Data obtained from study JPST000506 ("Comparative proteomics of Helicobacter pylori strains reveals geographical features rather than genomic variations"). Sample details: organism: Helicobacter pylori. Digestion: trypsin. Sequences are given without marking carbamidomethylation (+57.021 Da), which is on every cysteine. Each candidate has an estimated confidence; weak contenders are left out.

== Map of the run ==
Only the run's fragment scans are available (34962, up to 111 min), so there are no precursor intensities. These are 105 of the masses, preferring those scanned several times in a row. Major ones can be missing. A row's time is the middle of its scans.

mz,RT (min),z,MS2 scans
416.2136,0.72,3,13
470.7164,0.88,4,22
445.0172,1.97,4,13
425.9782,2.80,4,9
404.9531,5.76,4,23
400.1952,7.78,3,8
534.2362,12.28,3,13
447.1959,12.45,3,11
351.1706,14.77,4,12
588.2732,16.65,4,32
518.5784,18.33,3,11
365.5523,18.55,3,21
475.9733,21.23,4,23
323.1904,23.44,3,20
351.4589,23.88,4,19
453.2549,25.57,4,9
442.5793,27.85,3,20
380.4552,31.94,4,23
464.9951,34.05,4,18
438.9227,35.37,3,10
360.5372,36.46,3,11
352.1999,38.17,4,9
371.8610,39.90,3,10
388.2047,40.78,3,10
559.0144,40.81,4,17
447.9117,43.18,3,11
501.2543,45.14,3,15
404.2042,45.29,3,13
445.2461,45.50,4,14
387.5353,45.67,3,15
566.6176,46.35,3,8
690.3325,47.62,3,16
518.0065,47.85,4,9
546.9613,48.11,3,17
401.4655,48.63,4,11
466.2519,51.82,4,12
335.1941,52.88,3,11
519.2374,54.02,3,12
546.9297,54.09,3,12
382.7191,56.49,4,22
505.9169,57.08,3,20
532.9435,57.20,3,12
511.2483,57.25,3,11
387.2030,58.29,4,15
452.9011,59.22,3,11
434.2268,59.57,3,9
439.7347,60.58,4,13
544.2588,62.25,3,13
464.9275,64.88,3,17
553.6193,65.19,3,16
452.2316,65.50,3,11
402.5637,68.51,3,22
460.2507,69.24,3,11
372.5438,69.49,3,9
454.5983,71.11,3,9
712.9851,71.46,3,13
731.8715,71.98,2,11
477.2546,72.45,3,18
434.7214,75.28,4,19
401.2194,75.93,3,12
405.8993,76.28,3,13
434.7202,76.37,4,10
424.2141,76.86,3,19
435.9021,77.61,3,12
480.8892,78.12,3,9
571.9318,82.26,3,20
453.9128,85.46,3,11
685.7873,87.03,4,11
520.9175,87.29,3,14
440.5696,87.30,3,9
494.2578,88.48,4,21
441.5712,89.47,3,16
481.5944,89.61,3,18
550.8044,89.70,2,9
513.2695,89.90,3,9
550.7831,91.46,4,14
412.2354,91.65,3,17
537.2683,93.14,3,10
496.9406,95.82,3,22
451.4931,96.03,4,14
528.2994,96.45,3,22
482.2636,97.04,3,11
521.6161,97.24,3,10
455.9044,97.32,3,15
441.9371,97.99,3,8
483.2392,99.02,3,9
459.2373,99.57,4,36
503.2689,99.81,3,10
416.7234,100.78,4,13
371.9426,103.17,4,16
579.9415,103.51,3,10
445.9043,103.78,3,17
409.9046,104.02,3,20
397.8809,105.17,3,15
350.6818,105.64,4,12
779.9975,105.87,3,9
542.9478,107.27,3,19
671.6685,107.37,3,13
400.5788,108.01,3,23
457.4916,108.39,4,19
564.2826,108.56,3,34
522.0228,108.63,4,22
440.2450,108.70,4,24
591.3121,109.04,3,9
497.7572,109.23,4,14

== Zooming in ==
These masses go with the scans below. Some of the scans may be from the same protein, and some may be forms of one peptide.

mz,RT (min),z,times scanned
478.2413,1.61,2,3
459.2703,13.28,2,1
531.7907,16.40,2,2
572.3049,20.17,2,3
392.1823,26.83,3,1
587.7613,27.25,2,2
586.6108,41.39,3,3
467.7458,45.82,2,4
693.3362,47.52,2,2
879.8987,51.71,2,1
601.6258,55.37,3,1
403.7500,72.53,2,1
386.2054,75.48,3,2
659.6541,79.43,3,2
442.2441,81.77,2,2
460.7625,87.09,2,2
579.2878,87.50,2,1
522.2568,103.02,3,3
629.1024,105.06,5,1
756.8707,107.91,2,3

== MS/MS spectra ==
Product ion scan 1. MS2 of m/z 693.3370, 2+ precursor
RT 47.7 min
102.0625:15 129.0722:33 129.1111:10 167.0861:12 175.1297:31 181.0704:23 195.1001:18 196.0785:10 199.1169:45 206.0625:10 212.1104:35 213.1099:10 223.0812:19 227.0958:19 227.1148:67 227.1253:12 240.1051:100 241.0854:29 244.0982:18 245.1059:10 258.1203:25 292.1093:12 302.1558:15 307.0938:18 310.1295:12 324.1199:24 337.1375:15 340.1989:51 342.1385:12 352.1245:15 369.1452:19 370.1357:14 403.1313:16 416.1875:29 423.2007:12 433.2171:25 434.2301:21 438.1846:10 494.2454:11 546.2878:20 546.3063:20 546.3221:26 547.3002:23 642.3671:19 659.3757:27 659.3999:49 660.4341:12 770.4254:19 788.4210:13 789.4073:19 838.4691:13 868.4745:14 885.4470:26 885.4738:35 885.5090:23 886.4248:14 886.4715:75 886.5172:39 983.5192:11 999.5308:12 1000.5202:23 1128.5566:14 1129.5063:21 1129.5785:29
Call: EQENPEILNGSR, probability 0.99
Ion assignments:
102.0625:15[unknown] 129.0722:33[unknown] 129.1111:10[immonium R] 167.0861:12[unknown] 175.1297:31[unknown] 181.0704:23[unknown] 195.1001:18[unknown] 196.0785:10[unknown] 199.1169:45[unknown] 206.0625:10[unknown] 212.1104:35[unknown] 213.1099:10[unknown] 223.0812:19[unknown] 227.0958:19[unknown] 227.1148:67[unknown] 227.1253:12[unknown] 240.1051:100[unknown] 241.0854:29[b2-NH3+] 244.0982:18[unknown] 245.1059:10[unknown] 258.1203:25[unknown] 292.1093:12[unknown] 302.1558:15[unknown] 307.0938:18[unknown] 310.1295:12[unknown] 324.1199:24[unknown] 337.1375:15[unknown] 340.1989:51[unknown] 342.1385:12[unknown] 352.1245:15[unknown] 369.1452:19[b3-H2O+] 370.1357:14[unknown] 403.1313:16[unknown] 416.1875:29[y4-NH3+] 423.2007:12[unknown] 433.2171:25[y4+] 434.2301:21[y8-H2O++] 438.1846:10[unknown] 494.2454:11[unknown] 546.2878:20[unknown] 546.3063:20[y5+] 546.3221:26[unknown] 547.3002:23[unknown] 642.3671:19[y6-NH3+] 659.3757:27[y6+] 659.3999:49[unknown] 660.4341:12[unknown] 770.4254:19[y7-H2O+] 788.4210:13[y7+] 789.4073:19[unknown] 838.4691:13[unknown] 868.4745:14[unknown] 885.4470:26[unknown] 885.4738:35[y8+] 885.5090:23[unknown] 886.4248:14[unknown] 886.4715:75[unknown] 886.5172:39[unknown] 983.5192:11[unknown] 999.5308:12[y9+] 1000.5202:23[unknown] 1128.5566:14[y10+] 1129.5063:21[unknown] 1129.5785:29[unknown]

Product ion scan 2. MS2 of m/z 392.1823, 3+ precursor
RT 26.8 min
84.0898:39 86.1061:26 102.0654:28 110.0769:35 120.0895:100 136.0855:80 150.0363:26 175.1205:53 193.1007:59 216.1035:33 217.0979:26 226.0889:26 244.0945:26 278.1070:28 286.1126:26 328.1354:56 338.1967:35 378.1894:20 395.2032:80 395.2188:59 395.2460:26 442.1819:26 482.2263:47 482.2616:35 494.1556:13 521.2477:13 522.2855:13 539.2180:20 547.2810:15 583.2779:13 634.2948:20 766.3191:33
Call: ENFSNTSGYR, probability 0.99
Ion assignments:
84.0898:39[unknown] 86.1061:26[unknown] 102.0654:28[unknown] 110.0769:35[unknown] 120.0895:100[unknown] 136.0855:80[unknown] 150.0363:26[unknown] 175.1205:53[y1+] 193.1007:59[unknown] 216.1035:33[unknown] 217.0979:26[unknown] 226.0889:26[unknown] 244.0945:26[b2+] 278.1070:28[unknown] 286.1126:26[unknown] 328.1354:56[unknown] 338.1967:35[unknown] 378.1894:20[unknown] 395.2032:80[y3+] 395.2188:59[unknown] 395.2460:26[unknown] 442.1819:26[unknown] 482.2263:47[y4+] 482.2616:35[unknown] 494.1556:13[unknown] 521.2477:13[unknown] 522.2855:13[unknown] 539.2180:20[unknown] 547.2810:15[unknown] 583.2779:13[y5+] 634.2948:20[unknown] 766.3191:33[unknown]

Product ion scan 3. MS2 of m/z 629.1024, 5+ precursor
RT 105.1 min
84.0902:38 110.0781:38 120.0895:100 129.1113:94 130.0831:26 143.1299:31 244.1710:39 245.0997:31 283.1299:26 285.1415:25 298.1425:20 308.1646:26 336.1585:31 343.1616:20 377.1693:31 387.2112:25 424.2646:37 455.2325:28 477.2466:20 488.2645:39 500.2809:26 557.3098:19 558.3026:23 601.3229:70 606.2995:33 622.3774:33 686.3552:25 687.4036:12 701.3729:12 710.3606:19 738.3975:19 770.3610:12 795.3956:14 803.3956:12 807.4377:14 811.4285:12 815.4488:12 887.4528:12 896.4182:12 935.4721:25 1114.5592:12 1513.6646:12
Call: TREITHTNSCYFTM[Oxidation]VAVENGKPTPM[Oxidation]PK, probability 0.60; else other, probability 0.40
Ion assignments:
84.0902:38[unknown] 110.0781:38[unknown] 120.0895:100[unknown] 129.1113:94[unknown] 130.0831:26[unknown] 143.1299:31[unknown] 244.1710:39[unknown] 245.0997:31[unknown] 283.1299:26[unknown] 285.1415:25[unknown] 298.1425:20[unknown] 308.1646:26[unknown] 336.1585:31[unknown] 343.1616:20[unknown] 377.1693:31[unknown] 387.2112:25[unknown] 424.2646:37[unknown] 455.2325:28[unknown] 477.2466:20[b8++] 488.2645:39[unknown] 500.2809:26[b4+] 557.3098:19[unknown] 558.3026:23[unknown] 601.3229:70[b5+] 606.2995:33[unknown] 622.3774:33[unknown] 686.3552:25[y6+] 687.4036:12[unknown] 701.3729:12[unknown] 710.3606:19[unknown] 738.3975:19[b6+] 770.3610:12[unknown] 795.3956:14[unknown] 803.3956:12[unknown] 807.4377:14[unknown] 811.4285:12[unknown] 815.4488:12[unknown] 887.4528:12[unknown] 896.4182:12[unknown] 935.4721:25[b8-H2O+] 1114.5592:12[y10+] 1513.6646:12[unknown]

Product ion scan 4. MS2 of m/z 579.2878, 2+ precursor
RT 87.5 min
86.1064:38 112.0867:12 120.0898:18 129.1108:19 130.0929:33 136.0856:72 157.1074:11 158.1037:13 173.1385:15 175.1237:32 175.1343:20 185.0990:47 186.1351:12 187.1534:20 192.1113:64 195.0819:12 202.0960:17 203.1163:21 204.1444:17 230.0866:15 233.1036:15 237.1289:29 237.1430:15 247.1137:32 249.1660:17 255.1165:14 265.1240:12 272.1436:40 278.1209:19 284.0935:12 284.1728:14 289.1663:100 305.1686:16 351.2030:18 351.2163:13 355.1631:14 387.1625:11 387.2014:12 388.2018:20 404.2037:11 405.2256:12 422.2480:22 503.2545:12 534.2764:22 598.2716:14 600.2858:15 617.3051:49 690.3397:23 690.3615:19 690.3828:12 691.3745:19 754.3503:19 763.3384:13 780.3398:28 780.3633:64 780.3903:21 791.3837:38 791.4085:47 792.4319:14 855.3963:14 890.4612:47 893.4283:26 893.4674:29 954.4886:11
Call: YTIYNVN[Deamidated]NR, probability 0.85; else YTIYNVNN[Deamidated]R, probability 0.10
Same sequence; the site is what is uncertain.
Ion assignments (top candidate):
86.1064:38[unknown] 112.0867:12[immonium R-NH3] 120.0898:18[unknown] 129.1108:19[unknown] 130.0929:33[unknown] 136.0856:72[unknown] 157.1074:11[y1-H2O+] 158.1037:13[unknown] 173.1385:15[unknown] 175.1237:32[unknown] 175.1343:20[unknown] 185.0990:47[unknown] 186.1351:12[unknown] 187.1534:20[unknown] 192.1113:64[unknown] 195.0819:12[unknown] 202.0960:17[unknown] 203.1163:21[unknown] 204.1444:17[unknown] 230.0866:15[unknown] 233.1036:15[unknown] 237.1289:29[unknown] 237.1430:15[unknown] 247.1137:32[unknown] 249.1660:17[unknown] 255.1165:14[unknown] 265.1240:12[unknown] 272.1436:40[unknown] 278.1209:19[unknown] 284.0935:12[unknown] 284.1728:14[unknown] 289.1663:100[y2+] 305.1686:16[unknown] 351.2030:18[unknown] 351.2163:13[unknown] 355.1631:14[unknown] 387.1625:11[y3-NH3+] 387.2014:12[unknown] 388.2018:20[unknown] 404.2037:11[unknown] 405.2256:12[unknown] 422.2480:22[unknown] 503.2545:12[y4+] 534.2764:22[unknown] 598.2716:14[unknown] 600.2858:15[unknown] 617.3051:49[y5+] 690.3397:23[unknown] 690.3615:19[unknown] 690.3828:12[unknown] 691.3745:19[unknown] 754.3503:19[unknown] 763.3384:13[y6-NH3+] 780.3398:28[unknown] 780.3633:64[y6+] 780.3903:21[unknown] 791.3837:38[unknown] 791.4085:47[unknown] 792.4319:14[unknown] 855.3963:14[unknown] 890.4612:47[unknown] 893.4283:26[unknown] 893.4674:29[unknown] 954.4886:11[unknown]

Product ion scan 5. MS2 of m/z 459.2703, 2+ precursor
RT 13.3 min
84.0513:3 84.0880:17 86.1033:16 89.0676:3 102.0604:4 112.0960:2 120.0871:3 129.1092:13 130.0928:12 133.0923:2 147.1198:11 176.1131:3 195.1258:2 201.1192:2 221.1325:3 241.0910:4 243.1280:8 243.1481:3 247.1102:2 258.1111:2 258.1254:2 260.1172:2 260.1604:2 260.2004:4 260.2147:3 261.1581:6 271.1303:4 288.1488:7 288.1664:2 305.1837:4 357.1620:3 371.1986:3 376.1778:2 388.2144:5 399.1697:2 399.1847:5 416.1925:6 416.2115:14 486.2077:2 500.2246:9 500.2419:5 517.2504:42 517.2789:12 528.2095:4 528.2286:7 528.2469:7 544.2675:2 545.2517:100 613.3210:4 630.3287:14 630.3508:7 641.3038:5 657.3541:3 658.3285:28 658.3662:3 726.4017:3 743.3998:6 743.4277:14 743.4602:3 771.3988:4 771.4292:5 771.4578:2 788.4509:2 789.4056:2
Call: RMQEILK, probability 0.85; else other, probability 0.15
Ion assignments:
84.0513:3[unknown] 84.0880:17[unknown] 86.1033:16[unknown] 89.0676:3[unknown] 102.0604:4[unknown] 112.0960:2[unknown] 120.0871:3[unknown] 129.1092:13[unknown] 130.0928:12[unknown] 133.0923:2[unknown] 147.1198:11[unknown] 176.1131:3[unknown] 195.1258:2[unknown] 201.1192:2[unknown] 221.1325:3[unknown] 241.0910:4[unknown] 243.1280:8[unknown] 243.1481:3[y4-NH3++] 247.1102:2[unknown] 258.1111:2[unknown] 258.1254:2[unknown] 260.1172:2[unknown] 260.1604:2[a2+] 260.2004:4[y2+] 260.2147:3[unknown] 261.1581:6[unknown] 271.1303:4[unknown] 288.1488:7[b2+] 288.1664:2[unknown] 305.1837:4[unknown] 357.1620:3[unknown] 371.1986:3[unknown] 376.1778:2[unknown] 388.2144:5[a3+] 399.1697:2[unknown] 399.1847:5[b3-NH3+] 416.1925:6[unknown] 416.2115:14[b3+] 486.2077:2[unknown] 500.2246:9[unknown] 500.2419:5[unknown] 517.2504:42[unknown] 517.2789:12[unknown] 528.2095:4[unknown] 528.2286:7[b4-NH3+] 528.2469:7[unknown] 544.2675:2[unknown] 545.2517:100[b4+] 613.3210:4[unknown] 630.3287:14[unknown] 630.3508:7[unknown] 641.3038:5[b5-NH3+] 657.3541:3[unknown] 658.3285:28[b5+] 658.3662:3[unknown] 726.4017:3[unknown] 743.3998:6[y6-H2O+] 743.4277:14[a6+] 743.4602:3[unknown] 771.3988:4[unknown] 771.4292:5[b6+] 771.4578:2[unknown] 788.4509:2[unknown] 789.4056:2[unknown]

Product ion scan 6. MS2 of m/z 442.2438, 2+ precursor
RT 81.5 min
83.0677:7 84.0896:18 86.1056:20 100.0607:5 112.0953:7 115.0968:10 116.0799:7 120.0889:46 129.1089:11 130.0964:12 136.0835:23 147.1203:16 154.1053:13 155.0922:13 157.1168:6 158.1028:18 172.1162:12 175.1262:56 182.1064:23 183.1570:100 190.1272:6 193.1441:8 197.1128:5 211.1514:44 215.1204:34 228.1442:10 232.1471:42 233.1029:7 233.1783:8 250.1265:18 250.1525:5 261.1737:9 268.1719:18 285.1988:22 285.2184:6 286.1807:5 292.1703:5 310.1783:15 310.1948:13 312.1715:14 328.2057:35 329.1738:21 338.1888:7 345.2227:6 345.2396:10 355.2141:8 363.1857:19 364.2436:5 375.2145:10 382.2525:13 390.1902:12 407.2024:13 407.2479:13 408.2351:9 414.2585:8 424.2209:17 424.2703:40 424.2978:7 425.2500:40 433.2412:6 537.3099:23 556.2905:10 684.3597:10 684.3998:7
Call: QAFLNYK, probability 0.90
Ion assignments:
83.0677:7[unknown] 84.0896:18[unknown] 86.1056:20[unknown] 100.0607:5[unknown] 112.0953:7[unknown] 115.0968:10[unknown] 116.0799:7[unknown] 120.0889:46[unknown] 129.1089:11[unknown] 130.0964:12[unknown] 136.0835:23[unknown] 147.1203:16[unknown] 154.1053:13[unknown] 155.0922:13[unknown] 157.1168:6[unknown] 158.1028:18[unknown] 172.1162:12[unknown] 175.1262:56[unknown] 182.1064:23[unknown] 183.1570:100[unknown] 190.1272:6[unknown] 193.1441:8[unknown] 197.1128:5[unknown] 211.1514:44[unknown] 215.1204:34[unknown] 228.1442:10[unknown] 232.1471:42[unknown] 233.1029:7[unknown] 233.1783:8[unknown] 250.1265:18[unknown] 250.1525:5[unknown] 261.1737:9[unknown] 268.1719:18[unknown] 285.1988:22[unknown] 285.2184:6[unknown] 286.1807:5[unknown] 292.1703:5[unknown] 310.1783:15[y2+] 310.1948:13[unknown] 312.1715:14[unknown] 328.2057:35[unknown] 329.1738:21[unknown] 338.1888:7[unknown] 345.2227:6[unknown] 345.2396:10[unknown] 355.2141:8[unknown] 363.1857:19[unknown] 364.2436:5[unknown] 375.2145:10[unknown] 382.2525:13[unknown] 390.1902:12[unknown] 407.2024:13[unknown] 407.2479:13[unknown] 408.2351:9[unknown] 414.2585:8[unknown] 424.2209:17[y3+] 424.2703:40[unknown] 424.2978:7[unknown] 425.2500:40[unknown] 433.2412:6[unknown] 537.3099:23[y4+] 556.2905:10[b5-H2O+] 684.3597:10[y5+] 684.3998:7[unknown]

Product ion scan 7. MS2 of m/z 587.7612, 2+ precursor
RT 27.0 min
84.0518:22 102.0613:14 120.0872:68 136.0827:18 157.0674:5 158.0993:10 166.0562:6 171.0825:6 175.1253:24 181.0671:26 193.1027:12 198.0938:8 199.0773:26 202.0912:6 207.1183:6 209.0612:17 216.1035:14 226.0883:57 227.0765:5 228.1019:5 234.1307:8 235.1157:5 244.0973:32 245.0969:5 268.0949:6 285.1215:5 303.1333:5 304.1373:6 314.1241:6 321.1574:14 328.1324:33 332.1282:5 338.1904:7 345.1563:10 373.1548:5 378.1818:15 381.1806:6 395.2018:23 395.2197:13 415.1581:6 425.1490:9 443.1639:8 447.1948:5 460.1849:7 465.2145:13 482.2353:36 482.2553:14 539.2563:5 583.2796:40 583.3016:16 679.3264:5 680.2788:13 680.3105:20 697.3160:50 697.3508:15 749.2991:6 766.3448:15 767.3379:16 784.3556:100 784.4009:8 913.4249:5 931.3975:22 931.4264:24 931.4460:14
Same neutral mass as scan 2, at another charge and at about the same time. Shared peaks include that scan's b2+, y3+, y4+ and y5+.
Call: ENFSNTSGYR, probability 0.99
Ion assignments:
84.0518:22[unknown] 102.0613:14[unknown] 120.0872:68[unknown] 136.0827:18[unknown] 157.0674:5[unknown] 158.0993:10[unknown] 166.0562:6[unknown] 171.0825:6[unknown] 175.1253:24[unknown] 181.0671:26[unknown] 193.1027:12[unknown] 198.0938:8[unknown] 199.0773:26[unknown] 202.0912:6[unknown] 207.1183:6[unknown] 209.0612:17[unknown] 216.1035:14[unknown] 226.0883:57[unknown] 227.0765:5[unknown] 228.1019:5[unknown] 234.1307:8[unknown] 235.1157:5[unknown] 244.0973:32[b2+] 245.0969:5[unknown] 268.0949:6[unknown] 285.1215:5[unknown] 303.1333:5[unknown] 304.1373:6[unknown] 314.1241:6[unknown] 321.1574:14[y2-NH3+] 328.1324:33[unknown] 332.1282:5[unknown] 338.1904:7[unknown] 345.1563:10[unknown] 373.1548:5[b3-H2O+] 378.1818:15[y3-NH3+] 381.1806:6[unknown] 395.2018:23[y3+] 395.2197:13[unknown] 415.1581:6[unknown] 425.1490:9[unknown] 443.1639:8[unknown] 447.1948:5[unknown] 460.1849:7[b4-H2O+] 465.2145:13[y4-NH3+] 482.2353:36[y4+] 482.2553:14[unknown] 539.2563:5[unknown] 583.2796:40[y5+] 583.3016:16[unknown] 679.3264:5[y6-H2O+] 680.2788:13[unknown] 680.3105:20[y6-NH3+] 697.3160:50[y6+] 697.3508:15[unknown] 749.2991:6[unknown] 766.3448:15[y7-H2O+] 767.3379:16[y7-NH3+] 784.3556:100[y7+] 784.4009:8[unknown] 913.4249:5[y8-H2O+] 931.3975:22[unknown] 931.4264:24[y8+] 931.4460:14[unknown]

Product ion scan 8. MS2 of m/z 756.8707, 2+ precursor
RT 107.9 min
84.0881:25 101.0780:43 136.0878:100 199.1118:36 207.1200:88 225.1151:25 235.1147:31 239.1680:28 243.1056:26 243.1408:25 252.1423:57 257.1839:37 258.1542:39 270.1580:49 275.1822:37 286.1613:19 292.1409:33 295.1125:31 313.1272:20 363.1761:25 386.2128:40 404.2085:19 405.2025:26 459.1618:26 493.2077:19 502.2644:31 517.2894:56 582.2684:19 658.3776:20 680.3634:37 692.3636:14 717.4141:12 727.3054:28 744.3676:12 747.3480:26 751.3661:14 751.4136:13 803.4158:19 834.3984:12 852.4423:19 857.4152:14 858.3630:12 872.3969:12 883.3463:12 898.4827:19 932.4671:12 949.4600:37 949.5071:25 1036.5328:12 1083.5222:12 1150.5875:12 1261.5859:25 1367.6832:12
Call: AYQNSPTAYLEQK, probability 0.90
Ion assignments:
84.0881:25[unknown] 101.0780:43[unknown] 136.0878:100[unknown] 199.1118:36[unknown] 207.1200:88[unknown] 225.1151:25[unknown] 235.1147:31[unknown] 239.1680:28[unknown] 243.1056:26[unknown] 243.1408:25[unknown] 252.1423:57[unknown] 257.1839:37[unknown] 258.1542:39[unknown] 270.1580:49[unknown] 275.1822:37[unknown] 286.1613:19[unknown] 292.1409:33[unknown] 295.1125:31[unknown] 313.1272:20[unknown] 363.1761:25[unknown] 386.2128:40[unknown] 404.2085:19[y3+] 405.2025:26[unknown] 459.1618:26[unknown] 493.2077:19[unknown] 502.2644:31[unknown] 517.2894:56[y4+] 582.2684:19[unknown] 658.3776:20[unknown] 680.3634:37[y5+] 692.3636:14[unknown] 717.4141:12[unknown] 727.3054:28[unknown] 744.3676:12[unknown] 747.3480:26[unknown] 751.3661:14[unknown] 751.4136:13[unknown] 803.4158:19[unknown] 834.3984:12[unknown] 852.4423:19[y7+] 857.4152:14[unknown] 858.3630:12[unknown] 872.3969:12[unknown] 883.3463:12[unknown] 898.4827:19[unknown] 932.4671:12[y8-NH3+] 949.4600:37[unknown] 949.5071:25[y8+] 1036.5328:12[y9+] 1083.5222:12[unknown] 1150.5875:12[y10+] 1261.5859:25[y11-NH3+] 1367.6832:12[unknown]

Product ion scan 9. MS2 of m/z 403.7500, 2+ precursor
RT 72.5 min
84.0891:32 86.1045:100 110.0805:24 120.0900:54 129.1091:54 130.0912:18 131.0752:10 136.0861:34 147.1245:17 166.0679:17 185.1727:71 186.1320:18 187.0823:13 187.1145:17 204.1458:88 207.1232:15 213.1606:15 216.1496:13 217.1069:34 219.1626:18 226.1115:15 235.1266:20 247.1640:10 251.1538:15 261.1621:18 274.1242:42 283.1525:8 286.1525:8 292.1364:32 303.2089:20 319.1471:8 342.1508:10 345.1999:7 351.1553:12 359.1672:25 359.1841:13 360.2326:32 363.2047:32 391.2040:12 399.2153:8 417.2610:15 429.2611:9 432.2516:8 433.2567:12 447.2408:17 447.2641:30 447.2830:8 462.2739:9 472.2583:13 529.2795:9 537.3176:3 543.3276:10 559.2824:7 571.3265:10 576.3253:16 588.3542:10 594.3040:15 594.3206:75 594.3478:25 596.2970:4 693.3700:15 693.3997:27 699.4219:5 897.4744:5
Call: IVFSGVGK, probability 0.90
Ion assignments:
84.0891:32[unknown] 86.1045:100[unknown] 110.0805:24[unknown] 120.0900:54[unknown] 129.1091:54[unknown] 130.0912:18[unknown] 131.0752:10[unknown] 136.0861:34[unknown] 147.1245:17[unknown] 166.0679:17[unknown] 185.1727:71[unknown] 186.1320:18[unknown] 187.0823:13[unknown] 187.1145:17[unknown] 204.1458:88[unknown] 207.1232:15[unknown] 213.1606:15[b2+] 216.1496:13[unknown] 217.1069:34[unknown] 219.1626:18[unknown] 226.1115:15[unknown] 235.1266:20[unknown] 247.1640:10[unknown] 251.1538:15[unknown] 261.1621:18[unknown] 274.1242:42[unknown] 283.1525:8[unknown] 286.1525:8[unknown] 292.1364:32[unknown] 303.2089:20[y3+] 319.1471:8[unknown] 342.1508:10[unknown] 345.1999:7[unknown] 351.1553:12[unknown] 359.1672:25[unknown] 359.1841:13[unknown] 360.2326:32[b3+] 363.2047:32[unknown] 391.2040:12[unknown] 399.2153:8[unknown] 417.2610:15[unknown] 429.2611:9[b4-H2O+] 432.2516:8[unknown] 433.2567:12[unknown] 447.2408:17[unknown] 447.2641:30[b4+] 447.2830:8[unknown] 462.2739:9[unknown] 472.2583:13[unknown] 529.2795:9[unknown] 537.3176:3[unknown] 543.3276:10[unknown] 559.2824:7[unknown] 571.3265:10[unknown] 576.3253:16[y6-H2O+] 588.3542:10[unknown] 594.3040:15[unknown] 594.3206:75[y6+] 594.3478:25[unknown] 596.2970:4[unknown] 693.3700:15[unknown] 693.3997:27[y7+] 699.4219:5[unknown] 897.4744:5[unknown]

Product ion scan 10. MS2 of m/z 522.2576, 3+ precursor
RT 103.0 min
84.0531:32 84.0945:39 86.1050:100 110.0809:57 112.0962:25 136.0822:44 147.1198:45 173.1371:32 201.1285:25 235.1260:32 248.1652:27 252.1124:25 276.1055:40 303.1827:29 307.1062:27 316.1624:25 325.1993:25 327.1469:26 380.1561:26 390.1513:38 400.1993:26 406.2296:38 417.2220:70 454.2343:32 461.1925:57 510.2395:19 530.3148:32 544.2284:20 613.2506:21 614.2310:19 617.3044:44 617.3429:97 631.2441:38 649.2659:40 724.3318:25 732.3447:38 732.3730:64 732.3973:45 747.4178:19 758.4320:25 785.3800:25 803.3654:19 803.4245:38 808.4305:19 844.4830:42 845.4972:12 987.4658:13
Call: M[Oxidation]QNATSLADSLNQR, probability 0.99
Ion assignments:
84.0531:32[unknown] 84.0945:39[unknown] 86.1050:100[unknown] 110.0809:57[unknown] 112.0962:25[unknown] 136.0822:44[unknown] 147.1198:45[unknown] 173.1371:32[unknown] 201.1285:25[unknown] 235.1260:32[unknown] 248.1652:27[unknown] 252.1124:25[unknown] 276.1055:40[b2+] 303.1827:29[y2+] 307.1062:27[unknown] 316.1624:25[unknown] 325.1993:25[unknown] 327.1469:26[unknown] 380.1561:26[unknown] 390.1513:38[b3+] 400.1993:26[y3-NH3+] 406.2296:38[unknown] 417.2220:70[y3+] 454.2343:32[unknown] 461.1925:57[b4+] 510.2395:19[unknown] 530.3148:32[y4+] 544.2284:20[b5-H2O+] 613.2506:21[unknown] 614.2310:19[unknown] 617.3044:44[unknown] 617.3429:97[y5+] 631.2441:38[b6-H2O+] 649.2659:40[b6+] 724.3318:25[unknown] 732.3447:38[unknown] 732.3730:64[y6+] 732.3973:45[unknown] 747.4178:19[unknown] 758.4320:25[unknown] 785.3800:25[unknown] 803.3654:19[unknown] 803.4245:38[y7+] 808.4305:19[unknown] 844.4830:42[unknown] 845.4972:12[unknown] 987.4658:13[unknown]

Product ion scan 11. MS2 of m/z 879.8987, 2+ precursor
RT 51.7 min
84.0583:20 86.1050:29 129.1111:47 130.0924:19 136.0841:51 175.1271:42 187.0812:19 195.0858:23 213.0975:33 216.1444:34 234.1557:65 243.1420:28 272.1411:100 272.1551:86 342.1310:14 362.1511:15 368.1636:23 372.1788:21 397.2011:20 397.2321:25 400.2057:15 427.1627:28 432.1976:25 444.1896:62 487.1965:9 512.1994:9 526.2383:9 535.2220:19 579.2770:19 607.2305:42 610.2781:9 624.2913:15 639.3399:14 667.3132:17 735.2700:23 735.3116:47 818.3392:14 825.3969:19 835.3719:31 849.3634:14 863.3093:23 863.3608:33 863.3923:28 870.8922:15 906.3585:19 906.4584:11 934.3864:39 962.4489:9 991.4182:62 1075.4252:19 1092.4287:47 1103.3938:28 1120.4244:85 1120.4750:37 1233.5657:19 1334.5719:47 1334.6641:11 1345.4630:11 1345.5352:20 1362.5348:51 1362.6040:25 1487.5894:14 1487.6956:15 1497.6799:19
Call: RN[Deamidated]GDYQQAGEIEYSK, probability 0.98
Ion assignments:
84.0583:20[unknown] 86.1050:29[unknown] 129.1111:47[a1+] 130.0924:19[unknown] 136.0841:51[unknown] 175.1271:42[unknown] 187.0812:19[unknown] 195.0858:23[unknown] 213.0975:33[unknown] 216.1444:34[unknown] 234.1557:65[unknown] 243.1420:28[unknown] 272.1411:100[b2+] 272.1551:86[unknown] 342.1310:14[unknown] 362.1511:15[unknown] 368.1636:23[unknown] 372.1788:21[EIE internal] 397.2011:20[y3+] 397.2321:25[unknown] 400.2057:15[unknown] 427.1627:28[b4-NH3+] 432.1976:25[b7++] 444.1896:62[b4+] 487.1965:9[unknown] 512.1994:9[unknown] 526.2383:9[unknown] 535.2220:19[DYQQ internal] 579.2770:19[unknown] 607.2305:42[unknown] 610.2781:9[unknown] 624.2913:15[unknown] 639.3399:14[y5+] 667.3132:17[unknown] 735.2700:23[unknown] 735.3116:47[b6+] 818.3392:14[unknown] 825.3969:19[y7+] 835.3719:31[a7+] 849.3634:14[unknown] 863.3093:23[unknown] 863.3608:33[b7+] 863.3923:28[unknown] 870.8922:15[precursor-H2O++] 906.3585:19[unknown] 906.4584:11[unknown] 934.3864:39[b8+] 962.4489:9[unknown] 991.4182:62[b9+] 1075.4252:19[unknown] 1092.4287:47[unknown] 1103.3938:28[unknown] 1120.4244:85[unknown] 1120.4750:37[b10+] 1233.5657:19[b11+] 1334.5719:47[unknown] 1334.6641:11[unknown] 1345.4630:11[unknown] 1345.5352:20[unknown] 1362.5348:51[unknown] 1362.6040:25[b12+] 1487.5894:14[unknown] 1487.6956:15[y13+] 1497.6799:19[unknown]

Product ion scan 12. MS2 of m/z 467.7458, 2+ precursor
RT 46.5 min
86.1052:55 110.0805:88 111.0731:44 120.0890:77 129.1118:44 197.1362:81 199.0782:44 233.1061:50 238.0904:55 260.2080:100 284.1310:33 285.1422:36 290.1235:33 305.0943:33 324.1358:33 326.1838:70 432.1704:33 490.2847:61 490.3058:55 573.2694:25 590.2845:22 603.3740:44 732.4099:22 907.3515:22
Call: DSEITELK, probability 0.90
Ion assignments:
86.1052:55[unknown] 110.0805:88[unknown] 111.0731:44[unknown] 120.0890:77[unknown] 129.1118:44[unknown] 197.1362:81[unknown] 199.0782:44[unknown] 233.1061:50[unknown] 238.0904:55[unknown] 260.2080:100[unknown] 284.1310:33[unknown] 285.1422:36[unknown] 290.1235:33[unknown] 305.0943:33[unknown] 324.1358:33[unknown] 326.1838:70[unknown] 432.1704:33[unknown] 490.2847:61[y4+] 490.3058:55[unknown] 573.2694:25[unknown] 590.2845:22[unknown] 603.3740:44[y5+] 732.4099:22[y6+] 907.3515:22[unknown]

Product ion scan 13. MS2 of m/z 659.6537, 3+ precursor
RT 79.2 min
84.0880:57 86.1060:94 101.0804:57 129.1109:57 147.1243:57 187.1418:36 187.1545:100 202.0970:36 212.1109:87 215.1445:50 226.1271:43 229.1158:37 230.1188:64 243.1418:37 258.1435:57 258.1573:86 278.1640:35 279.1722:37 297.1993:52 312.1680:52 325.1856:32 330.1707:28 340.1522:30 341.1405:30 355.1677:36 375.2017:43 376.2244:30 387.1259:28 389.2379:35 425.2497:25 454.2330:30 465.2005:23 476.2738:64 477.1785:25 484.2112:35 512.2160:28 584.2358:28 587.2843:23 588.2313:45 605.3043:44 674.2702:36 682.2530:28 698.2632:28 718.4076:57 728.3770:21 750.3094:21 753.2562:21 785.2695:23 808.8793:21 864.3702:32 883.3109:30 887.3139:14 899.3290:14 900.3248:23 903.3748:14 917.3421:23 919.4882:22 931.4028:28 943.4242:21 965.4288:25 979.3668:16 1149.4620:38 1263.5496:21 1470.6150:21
Call: GATIQDKNDDSNLESLEK, probability 0.90
Ion assignments:
84.0880:57[unknown] 86.1060:94[unknown] 101.0804:57[unknown] 129.1109:57[unknown] 147.1243:57[unknown] 187.1418:36[unknown] 187.1545:100[unknown] 202.0970:36[unknown] 212.1109:87[unknown] 215.1445:50[unknown] 226.1271:43[unknown] 229.1158:37[unknown] 230.1188:64[unknown] 243.1418:37[unknown] 258.1435:57[y2-H2O+] 258.1573:86[unknown] 278.1640:35[unknown] 279.1722:37[unknown] 297.1993:52[unknown] 312.1680:52[unknown] 325.1856:32[b4-H2O+] 330.1707:28[unknown] 340.1522:30[unknown] 341.1405:30[unknown] 355.1677:36[unknown] 375.2017:43[unknown] 376.2244:30[unknown] 387.1259:28[unknown] 389.2379:35[y3+] 425.2497:25[unknown] 454.2330:30[b5-NH3+] 465.2005:23[unknown] 476.2738:64[y4+] 477.1785:25[unknown] 484.2112:35[unknown] 512.2160:28[unknown] 584.2358:28[unknown] 587.2843:23[unknown] 588.2313:45[unknown] 605.3043:44[y5+] 674.2702:36[unknown] 682.2530:28[unknown] 698.2632:28[unknown] 718.4076:57[y6+] 728.3770:21[unknown] 750.3094:21[unknown] 753.2562:21[unknown] 785.2695:23[unknown] 808.8793:21[y14-H2O++] 864.3702:32[unknown] 883.3109:30[unknown] 887.3139:14[unknown] 899.3290:14[unknown] 900.3248:23[unknown] 903.3748:14[unknown] 917.3421:23[unknown] 919.4882:22[y8+] 931.4028:28[unknown] 943.4242:21[unknown] 965.4288:25[unknown] 979.3668:16[unknown] 1149.4620:38[unknown] 1263.5496:21[y11+] 1470.6150:21[unknown]

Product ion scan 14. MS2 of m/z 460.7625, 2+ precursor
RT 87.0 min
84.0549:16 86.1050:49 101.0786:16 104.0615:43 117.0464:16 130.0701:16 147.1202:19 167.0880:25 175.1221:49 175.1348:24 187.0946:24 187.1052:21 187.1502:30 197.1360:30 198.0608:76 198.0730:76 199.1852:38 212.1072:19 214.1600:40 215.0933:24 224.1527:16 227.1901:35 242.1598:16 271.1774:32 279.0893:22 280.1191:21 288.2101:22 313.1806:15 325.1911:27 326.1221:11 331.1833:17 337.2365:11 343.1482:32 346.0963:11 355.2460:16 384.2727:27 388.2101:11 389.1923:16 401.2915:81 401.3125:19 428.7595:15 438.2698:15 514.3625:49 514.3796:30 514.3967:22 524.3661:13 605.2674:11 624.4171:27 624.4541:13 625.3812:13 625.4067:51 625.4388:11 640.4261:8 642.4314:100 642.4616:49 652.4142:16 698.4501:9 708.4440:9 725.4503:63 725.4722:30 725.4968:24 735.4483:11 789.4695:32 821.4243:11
Call: MM[Oxidation]QILIR, probability 0.90; else M[Oxidation]MQILIR, probability 0.10
Same sequence; the site is what is uncertain.
Ion assignments (top candidate):
84.0549:16[unknown] 86.1050:49[unknown] 101.0786:16[unknown] 104.0615:43[unknown] 117.0464:16[unknown] 130.0701:16[unknown] 147.1202:19[unknown] 167.0880:25[unknown] 175.1221:49[y1+] 175.1348:24[unknown] 187.0946:24[unknown] 187.1052:21[unknown] 187.1502:30[unknown] 197.1360:30[unknown] 198.0608:76[unknown] 198.0730:76[unknown] 199.1852:38[unknown] 212.1072:19[unknown] 214.1600:40[unknown] 215.0933:24[unknown] 224.1527:16[unknown] 227.1901:35[unknown] 242.1598:16[unknown] 271.1774:32[y2-NH3+] 279.0893:22[b2+] 280.1191:21[unknown] 288.2101:22[y2+] 313.1806:15[unknown] 325.1911:27[unknown] 326.1221:11[unknown] 331.1833:17[unknown] 337.2365:11[unknown] 343.1482:32[b3-CH4SO+] 346.0963:11[unknown] 355.2460:16[unknown] 384.2727:27[unknown] 388.2101:11[unknown] 389.1923:16[M[Oxidation]QI internal] 401.2915:81[y3+] 401.3125:19[unknown] 428.7595:15[precursor-CH4SO++] 438.2698:15[unknown] 514.3625:49[unknown] 514.3796:30[y4+] 514.3967:22[unknown] 524.3661:13[unknown] 605.2674:11[unknown] 624.4171:27[unknown] 624.4541:13[unknown] 625.3812:13[unknown] 625.4067:51[y5-NH3+] 625.4388:11[unknown] 640.4261:8[unknown] 642.4314:100[y5+] 642.4616:49[unknown] 652.4142:16[unknown] 698.4501:9[unknown] 708.4440:9[unknown] 725.4503:63[unknown] 725.4722:30[y6-CH4SO+] 725.4968:24[unknown] 735.4483:11[unknown] 789.4695:32[y6+] 821.4243:11[unknown]

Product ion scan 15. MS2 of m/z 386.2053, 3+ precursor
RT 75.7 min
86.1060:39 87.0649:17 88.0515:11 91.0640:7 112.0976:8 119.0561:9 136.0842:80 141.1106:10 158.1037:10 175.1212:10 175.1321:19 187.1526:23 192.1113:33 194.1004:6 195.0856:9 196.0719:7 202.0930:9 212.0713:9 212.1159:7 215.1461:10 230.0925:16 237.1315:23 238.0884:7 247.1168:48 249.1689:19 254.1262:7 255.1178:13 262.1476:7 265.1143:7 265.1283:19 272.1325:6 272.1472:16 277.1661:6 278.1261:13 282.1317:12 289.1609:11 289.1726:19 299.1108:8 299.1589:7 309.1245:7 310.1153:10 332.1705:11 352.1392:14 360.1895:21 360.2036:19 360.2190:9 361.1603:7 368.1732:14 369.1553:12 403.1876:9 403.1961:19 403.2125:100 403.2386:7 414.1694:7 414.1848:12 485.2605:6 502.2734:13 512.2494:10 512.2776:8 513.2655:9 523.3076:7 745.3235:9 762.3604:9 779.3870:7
Call: YTIYNVNNR, probability 0.98
Ion assignments:
86.1060:39[unknown] 87.0649:17[unknown] 88.0515:11[unknown] 91.0640:7[unknown] 112.0976:8[unknown] 119.0561:9[unknown] 136.0842:80[unknown] 141.1106:10[unknown] 158.1037:10[unknown] 175.1212:10[y1+] 175.1321:19[unknown] 187.1526:23[unknown] 192.1113:33[unknown] 194.1004:6[unknown] 195.0856:9[unknown] 196.0719:7[unknown] 202.0930:9[unknown] 212.0713:9[unknown] 212.1159:7[unknown] 215.1461:10[unknown] 230.0925:16[unknown] 237.1315:23[unknown] 238.0884:7[unknown] 247.1168:48[unknown] 249.1689:19[unknown] 254.1262:7[unknown] 255.1178:13[unknown] 262.1476:7[unknown] 265.1143:7[b2+] 265.1283:19[unknown] 272.1325:6[y2-NH3+] 272.1472:16[unknown] 277.1661:6[unknown] 278.1261:13[unknown] 282.1317:12[unknown] 289.1609:11[y2+] 289.1726:19[unknown] 299.1108:8[unknown] 299.1589:7[unknown] 309.1245:7[unknown] 310.1153:10[unknown] 332.1705:11[unknown] 352.1392:14[unknown] 360.1895:21[b3-H2O+] 360.2036:19[unknown] 360.2190:9[unknown] 361.1603:7[unknown] 368.1732:14[unknown] 369.1553:12[unknown] 403.1876:9[unknown] 403.1961:19[unknown] 403.2125:100[y3+] 403.2386:7[unknown] 414.1694:7[unknown] 414.1848:12[unknown] 485.2605:6[unknown] 502.2734:13[y4+] 512.2494:10[unknown] 512.2776:8[unknown] 513.2655:9[unknown] 523.3076:7[unknown] 745.3235:9[unknown] 762.3604:9[y6-NH3+] 779.3870:7[y6+]

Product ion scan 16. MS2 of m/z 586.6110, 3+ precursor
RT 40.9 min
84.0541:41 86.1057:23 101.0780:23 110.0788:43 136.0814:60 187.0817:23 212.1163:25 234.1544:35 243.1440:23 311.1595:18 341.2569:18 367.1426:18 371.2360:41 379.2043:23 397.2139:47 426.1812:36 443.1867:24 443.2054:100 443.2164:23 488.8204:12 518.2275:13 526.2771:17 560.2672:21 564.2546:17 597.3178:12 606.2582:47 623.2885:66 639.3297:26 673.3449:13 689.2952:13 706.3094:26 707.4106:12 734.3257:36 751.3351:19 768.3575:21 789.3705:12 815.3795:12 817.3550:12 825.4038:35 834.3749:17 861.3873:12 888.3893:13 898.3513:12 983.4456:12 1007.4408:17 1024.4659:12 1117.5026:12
Against scan 11, this peptide measures about 0.97 Da lighter. Shared peaks include scan 11's y5+ and y7+. Shifted by that mass: scan 11's b6+ to 734.3257.
Call: RNGDYQQAGEIEYSK, probability 0.99
Ion assignments:
84.0541:41[unknown] 86.1057:23[unknown] 101.0780:23[unknown] 110.0788:43[unknown] 136.0814:60[b2++] 187.0817:23[unknown] 212.1163:25[unknown] 234.1544:35[unknown] 243.1440:23[unknown] 311.1595:18[unknown] 341.2569:18[unknown] 367.1426:18[unknown] 371.2360:41[unknown] 379.2043:23[y3-H2O+] 397.2139:47[y3+] 426.1812:36[b4-NH3+] 443.1867:24[unknown] 443.2054:100[b4+] 443.2164:23[unknown] 488.8204:12[unknown] 518.2275:13[unknown] 526.2771:17[unknown] 560.2672:21[unknown] 564.2546:17[unknown] 597.3178:12[unknown] 606.2582:47[b5+] 623.2885:66[unknown] 639.3297:26[y5+] 673.3449:13[unknown] 689.2952:13[unknown] 706.3094:26[unknown] 707.4106:12[unknown] 734.3257:36[b6+] 751.3351:19[unknown] 768.3575:21[unknown] 789.3705:12[unknown] 815.3795:12[unknown] 817.3550:12[unknown] 825.4038:35[y7+] 834.3749:17[unknown] 861.3873:12[unknown] 888.3893:13[unknown] 898.3513:12[unknown] 983.4456:12[unknown] 1007.4408:17[unknown] 1024.4659:12[unknown] 1117.5026:12[unknown]

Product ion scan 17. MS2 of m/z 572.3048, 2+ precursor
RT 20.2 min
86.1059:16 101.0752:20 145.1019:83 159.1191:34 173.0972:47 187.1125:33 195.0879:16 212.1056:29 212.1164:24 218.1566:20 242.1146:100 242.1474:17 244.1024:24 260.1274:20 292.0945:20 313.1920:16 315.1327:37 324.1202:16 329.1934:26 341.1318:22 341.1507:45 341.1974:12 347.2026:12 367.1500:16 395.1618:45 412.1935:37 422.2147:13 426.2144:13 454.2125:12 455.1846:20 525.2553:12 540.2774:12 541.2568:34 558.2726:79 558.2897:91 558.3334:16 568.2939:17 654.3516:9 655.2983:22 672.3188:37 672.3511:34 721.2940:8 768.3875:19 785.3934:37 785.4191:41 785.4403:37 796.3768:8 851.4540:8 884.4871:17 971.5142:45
Call: TASVLNPNEAK, probability 0.99
Ion assignments:
86.1059:16[unknown] 101.0752:20[unknown] 145.1019:83[unknown] 159.1191:34[unknown] 173.0972:47[unknown] 187.1125:33[unknown] 195.0879:16[unknown] 212.1056:29[unknown] 212.1164:24[unknown] 218.1566:20[unknown] 242.1146:100[b3-H2O+] 242.1474:17[unknown] 244.1024:24[unknown] 260.1274:20[b3+] 292.0945:20[unknown] 313.1920:16[unknown] 315.1327:37[NEA internal] 324.1202:16[unknown] 329.1934:26[unknown] 341.1318:22[unknown] 341.1507:45[unknown] 341.1974:12[unknown] 347.2026:12[unknown] 367.1500:16[unknown] 395.1618:45[unknown] 412.1935:37[unknown] 422.2147:13[unknown] 426.2144:13[unknown] 454.2125:12[unknown] 455.1846:20[unknown] 525.2553:12[unknown] 540.2774:12[y5-H2O+] 541.2568:34[y5-NH3+] 558.2726:79[unknown] 558.2897:91[y5+] 558.3334:16[unknown] 568.2939:17[unknown] 654.3516:9[unknown] 655.2983:22[y6-NH3+] 672.3188:37[unknown] 672.3511:34[unknown] 721.2940:8[unknown] 768.3875:19[y7-NH3+] 785.3934:37[unknown] 785.4191:41[y7+] 785.4403:37[unknown] 796.3768:8[unknown] 851.4540:8[unknown] 884.4871:17[y8+] 971.5142:45[y9+]

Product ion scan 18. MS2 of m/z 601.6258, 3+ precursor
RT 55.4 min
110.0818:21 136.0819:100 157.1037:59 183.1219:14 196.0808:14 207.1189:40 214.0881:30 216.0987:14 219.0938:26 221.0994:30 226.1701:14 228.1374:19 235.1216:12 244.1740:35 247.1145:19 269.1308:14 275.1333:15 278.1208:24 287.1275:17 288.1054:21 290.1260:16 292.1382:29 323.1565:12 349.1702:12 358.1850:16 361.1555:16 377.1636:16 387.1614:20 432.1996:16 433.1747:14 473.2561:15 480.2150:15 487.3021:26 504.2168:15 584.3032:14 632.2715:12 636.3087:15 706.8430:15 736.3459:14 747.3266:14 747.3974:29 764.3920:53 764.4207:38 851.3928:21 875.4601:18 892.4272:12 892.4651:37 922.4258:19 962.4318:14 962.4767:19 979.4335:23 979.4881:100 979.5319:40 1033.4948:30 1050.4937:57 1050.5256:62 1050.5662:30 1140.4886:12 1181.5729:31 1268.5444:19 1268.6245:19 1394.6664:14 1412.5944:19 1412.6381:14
Call: VGAYGSSMASQYNSRPK, probability 0.99
Ion assignments:
110.0818:21[unknown] 136.0819:100[unknown] 157.1037:59[unknown] 183.1219:14[unknown] 196.0808:14[unknown] 207.1189:40[unknown] 214.0881:30[unknown] 216.0987:14[unknown] 219.0938:26[unknown] 221.0994:30[unknown] 226.1701:14[unknown] 228.1374:19[b3+] 235.1216:12[unknown] 244.1740:35[unknown] 247.1145:19[unknown] 269.1308:14[unknown] 275.1333:15[unknown] 278.1208:24[unknown] 287.1275:17[unknown] 288.1054:21[unknown] 290.1260:16[unknown] 292.1382:29[unknown] 323.1565:12[unknown] 349.1702:12[unknown] 358.1850:16[NSR internal] 361.1555:16[unknown] 377.1636:16[unknown] 387.1614:20[unknown] 432.1996:16[unknown] 433.1747:14[unknown] 473.2561:15[unknown] 480.2150:15[unknown] 487.3021:26[y4+] 504.2168:15[unknown] 584.3032:14[unknown] 632.2715:12[unknown] 636.3087:15[unknown] 706.8430:15[y13++] 736.3459:14[unknown] 747.3266:14[unknown] 747.3974:29[unknown] 764.3920:53[y6+] 764.4207:38[unknown] 851.3928:21[unknown] 875.4601:18[unknown] 892.4272:12[unknown] 892.4651:37[y7+] 922.4258:19[unknown] 962.4318:14[unknown] 962.4767:19[y8-NH3+] 979.4335:23[unknown] 979.4881:100[y8+] 979.5319:40[unknown] 1033.4948:30[y9-NH3+] 1050.4937:57[unknown] 1050.5256:62[y9+] 1050.5662:30[unknown] 1140.4886:12[unknown] 1181.5729:31[y10+] 1268.5444:19[unknown] 1268.6245:19[y11+] 1394.6664:14[y13-H2O+] 1412.5944:19[unknown] 1412.6381:14[y13+]

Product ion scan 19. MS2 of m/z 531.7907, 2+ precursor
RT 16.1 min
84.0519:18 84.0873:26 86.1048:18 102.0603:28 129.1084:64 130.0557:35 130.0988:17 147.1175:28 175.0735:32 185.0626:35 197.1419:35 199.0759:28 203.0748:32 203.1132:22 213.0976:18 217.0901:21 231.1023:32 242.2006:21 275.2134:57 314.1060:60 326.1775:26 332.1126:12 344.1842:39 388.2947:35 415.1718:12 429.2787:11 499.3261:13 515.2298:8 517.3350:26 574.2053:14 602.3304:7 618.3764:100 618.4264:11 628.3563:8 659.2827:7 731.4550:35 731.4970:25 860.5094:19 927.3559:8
Relative to scan 12, the neutral mass is about 128.09 Da heavier. Shifted by that mass: scan 12's y4+ to 618.3764 (y5+ here), y5+ to 731.4550 (y6+ here), y6+ to 860.5094 (y7+ here).
Call: DSEITELKK, probability 0.99
Ion assignments:
84.0519:18[unknown] 84.0873:26[unknown] 86.1048:18[unknown] 102.0603:28[unknown] 129.1084:64[unknown] 130.0557:35[unknown] 130.0988:17[unknown] 147.1175:28[unknown] 175.0735:32[a2+] 185.0626:35[unknown] 197.1419:35[unknown] 199.0759:28[unknown] 203.0748:32[unknown] 203.1132:22[unknown] 213.0976:18[unknown] 217.0901:21[unknown] 231.1023:32[unknown] 242.2006:21[unknown] 275.2134:57[unknown] 314.1060:60[unknown] 326.1775:26[unknown] 332.1126:12[b3+] 344.1842:39[EIT internal] 388.2947:35[y3+] 415.1718:12[unknown] 429.2787:11[unknown] 499.3261:13[y4-H2O+] 515.2298:8[unknown] 517.3350:26[y4+] 574.2053:14[unknown] 602.3304:7[unknown] 618.3764:100[y5+] 618.4264:11[unknown] 628.3563:8[unknown] 659.2827:7[unknown] 731.4550:35[y6+] 731.4970:25[unknown] 860.5094:19[y7+] 927.3559:8[unknown]

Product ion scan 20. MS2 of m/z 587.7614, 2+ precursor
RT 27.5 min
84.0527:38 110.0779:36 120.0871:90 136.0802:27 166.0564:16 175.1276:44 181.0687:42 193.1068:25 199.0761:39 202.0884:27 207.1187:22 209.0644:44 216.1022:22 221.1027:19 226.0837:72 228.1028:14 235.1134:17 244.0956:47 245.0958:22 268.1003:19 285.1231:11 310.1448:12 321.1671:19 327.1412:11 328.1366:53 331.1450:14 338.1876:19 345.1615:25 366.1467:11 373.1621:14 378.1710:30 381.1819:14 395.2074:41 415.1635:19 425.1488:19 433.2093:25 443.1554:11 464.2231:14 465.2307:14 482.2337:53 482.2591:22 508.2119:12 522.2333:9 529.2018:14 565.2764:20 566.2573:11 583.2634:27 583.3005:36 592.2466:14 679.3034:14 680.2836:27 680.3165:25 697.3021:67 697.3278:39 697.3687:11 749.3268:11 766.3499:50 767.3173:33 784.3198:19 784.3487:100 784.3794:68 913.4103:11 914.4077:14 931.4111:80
The same precursor as scan 7. Shared peaks include scan 7's b2+, y3+, y4+, y6+, y7+ and y8+.
Call: ENFSNTSGYR, probability 0.99
Ion assignments:
84.0527:38[unknown] 110.0779:36[unknown] 120.0871:90[unknown] 136.0802:27[unknown] 166.0564:16[unknown] 175.1276:44[unknown] 181.0687:42[unknown] 193.1068:25[unknown] 199.0761:39[unknown] 202.0884:27[unknown] 207.1187:22[unknown] 209.0644:44[unknown] 216.1022:22[a2+] 221.1027:19[unknown] 226.0837:72[b2-H2O+] 228.1028:14[unknown] 235.1134:17[unknown] 244.0956:47[b2+] 245.0958:22[unknown] 268.1003:19[unknown] 285.1231:11[unknown] 310.1448:12[unknown] 321.1671:19[unknown] 327.1412:11[unknown] 328.1366:53[unknown] 331.1450:14[unknown] 338.1876:19[y2+] 345.1615:25[unknown] 366.1467:11[unknown] 373.1621:14[unknown] 378.1710:30[y3-NH3+] 381.1819:14[unknown] 395.2074:41[y3+] 415.1635:19[unknown] 425.1488:19[unknown] 433.2093:25[unknown] 443.1554:11[unknown] 464.2231:14[y4-H2O+] 465.2307:14[unknown] 482.2337:53[y4+] 482.2591:22[unknown] 508.2119:12[unknown] 522.2333:9[unknown] 529.2018:14[unknown] 565.2764:20[y5-H2O+] 566.2573:11[y5-NH3+] 583.2634:27[unknown] 583.3005:36[unknown] 592.2466:14[b5+] 679.3034:14[y6-H2O+] 680.2836:27[unknown] 680.3165:25[y6-NH3+] 697.3021:67[unknown] 697.3278:39[y6+] 697.3687:11[unknown] 749.3268:11[unknown] 766.3499:50[y7-H2O+] 767.3173:33[y7-NH3+] 784.3198:19[unknown] 784.3487:100[y7+] 784.3794:68[unknown] 913.4103:11[y8-H2O+] 914.4077:14[y8-NH3+] 931.4111:80[y8+]

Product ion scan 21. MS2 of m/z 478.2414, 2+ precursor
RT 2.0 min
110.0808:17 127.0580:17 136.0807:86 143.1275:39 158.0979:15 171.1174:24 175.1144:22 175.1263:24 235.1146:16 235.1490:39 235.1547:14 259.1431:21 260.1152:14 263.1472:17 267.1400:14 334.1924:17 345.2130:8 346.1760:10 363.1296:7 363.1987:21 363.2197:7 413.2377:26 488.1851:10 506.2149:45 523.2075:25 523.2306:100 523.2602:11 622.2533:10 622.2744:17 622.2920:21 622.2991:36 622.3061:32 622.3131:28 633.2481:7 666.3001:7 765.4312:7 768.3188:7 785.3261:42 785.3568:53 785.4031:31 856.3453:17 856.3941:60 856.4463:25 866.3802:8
Call: VAYVCSTR, probability 0.99
Ion assignments:
110.0808:17[unknown] 127.0580:17[unknown] 136.0807:86[unknown] 143.1275:39[unknown] 158.0979:15[unknown] 171.1174:24[unknown] 175.1144:22[unknown] 175.1263:24[unknown] 235.1146:16[unknown] 235.1490:39[unknown] 235.1547:14[unknown] 259.1431:21[y2-NH3+] 260.1152:14[unknown] 263.1472:17[unknown] 267.1400:14[unknown] 334.1924:17[unknown] 345.2130:8[unknown] 346.1760:10[y3-NH3+] 363.1296:7[unknown] 363.1987:21[y3+] 363.2197:7[unknown] 413.2377:26[unknown] 488.1851:10[unknown] 506.2149:45[unknown] 523.2075:25[unknown] 523.2306:100[y4+] 523.2602:11[unknown] 622.2533:10[unknown] 622.2744:17[unknown] 622.2920:21[unknown] 622.2991:36[y5+] 622.3061:32[unknown] 622.3131:28[unknown] 633.2481:7[unknown] 666.3001:7[unknown] 765.4312:7[unknown] 768.3188:7[unknown] 785.3261:42[unknown] 785.3568:53[y6+] 785.4031:31[unknown] 856.3453:17[unknown] 856.3941:60[y7+] 856.4463:25[unknown] 866.3802:8[unknown]

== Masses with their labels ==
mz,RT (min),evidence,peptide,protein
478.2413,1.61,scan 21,VAYVCSTR,vdlD
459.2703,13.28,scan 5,RMQEILK,clpB
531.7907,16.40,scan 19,DSEITELKK,Hemolysin (A0AB36KBG7)
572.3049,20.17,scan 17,TASVLNPNEAK,ffh
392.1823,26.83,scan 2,ENFSNTSGYR,Hemolysin (A0AB36KBG7)
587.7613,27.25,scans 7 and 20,ENFSNTSGYR,Hemolysin (A0AB36KBG7)
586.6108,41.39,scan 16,RNGDYQQAGEIEYSK,clpB
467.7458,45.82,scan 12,DSEITELK,Hemolysin (A0AB36KBG7)
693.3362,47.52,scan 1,EQENPEILNGSR,ffh
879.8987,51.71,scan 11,RN[Deamidated]GDYQQAGEIEYSK,clpB
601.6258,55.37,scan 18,VGAYGSSMASQYNSRPK,lysA
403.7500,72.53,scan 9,IVFSGVGK,lysA
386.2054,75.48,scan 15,YTIYNVNNR,Hemolysin (A0AB36KBG7)
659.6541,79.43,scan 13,GATIQDKNDDSNLESLEK,a variant or close relative of clpB
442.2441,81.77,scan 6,QAFLNYK,lysA
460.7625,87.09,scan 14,MM[Oxidation]QILIR (site uncertain),clpB
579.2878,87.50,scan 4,YTIYNVN[Deamidated]NR (site uncertain),Hemolysin (A0AB36KBG7)
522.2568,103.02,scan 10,M[Oxidation]QNATSLADSLNQR,Hemolysin (A0AB36KBG7)
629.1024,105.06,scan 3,TREITHTNSCYFTM[Oxidation]VAVENGKPTPM[Oxidation]PK (uncertain),"vdlD, if the peptide is right"
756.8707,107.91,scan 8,AYQNSPTAYLEQK,DNA 3'-5' helicase (A0A7K1NZC2)

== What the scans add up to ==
- Scans 1 and 17: 2 peptides of Signal recognition particle protein (ffh, A0AAW8XE50). These scans cover residues 299-309 and 380-391 of its 448 residues.
- Scans 2, 4, 7, 10, 12, 15, 19 and 20: 5 peptides of Hemolysin (B0X41_04830, A0AB36KBG7). These scans cover residues 15-23, 173-186, 297-305 and 353-362 of its 433 residues.
- Scans 5, 11, 13, 14 and 16: 4 peptides of Chaperone protein ClpB (clpB, P71404) or of its close relatives.
- Scans 6, 9 and 18: 3 peptides of Diaminopimelate decarboxylase (lysA, B4XMC6). These scans cover residues 25-31, 85-92 and 355-371 of its 405 residues.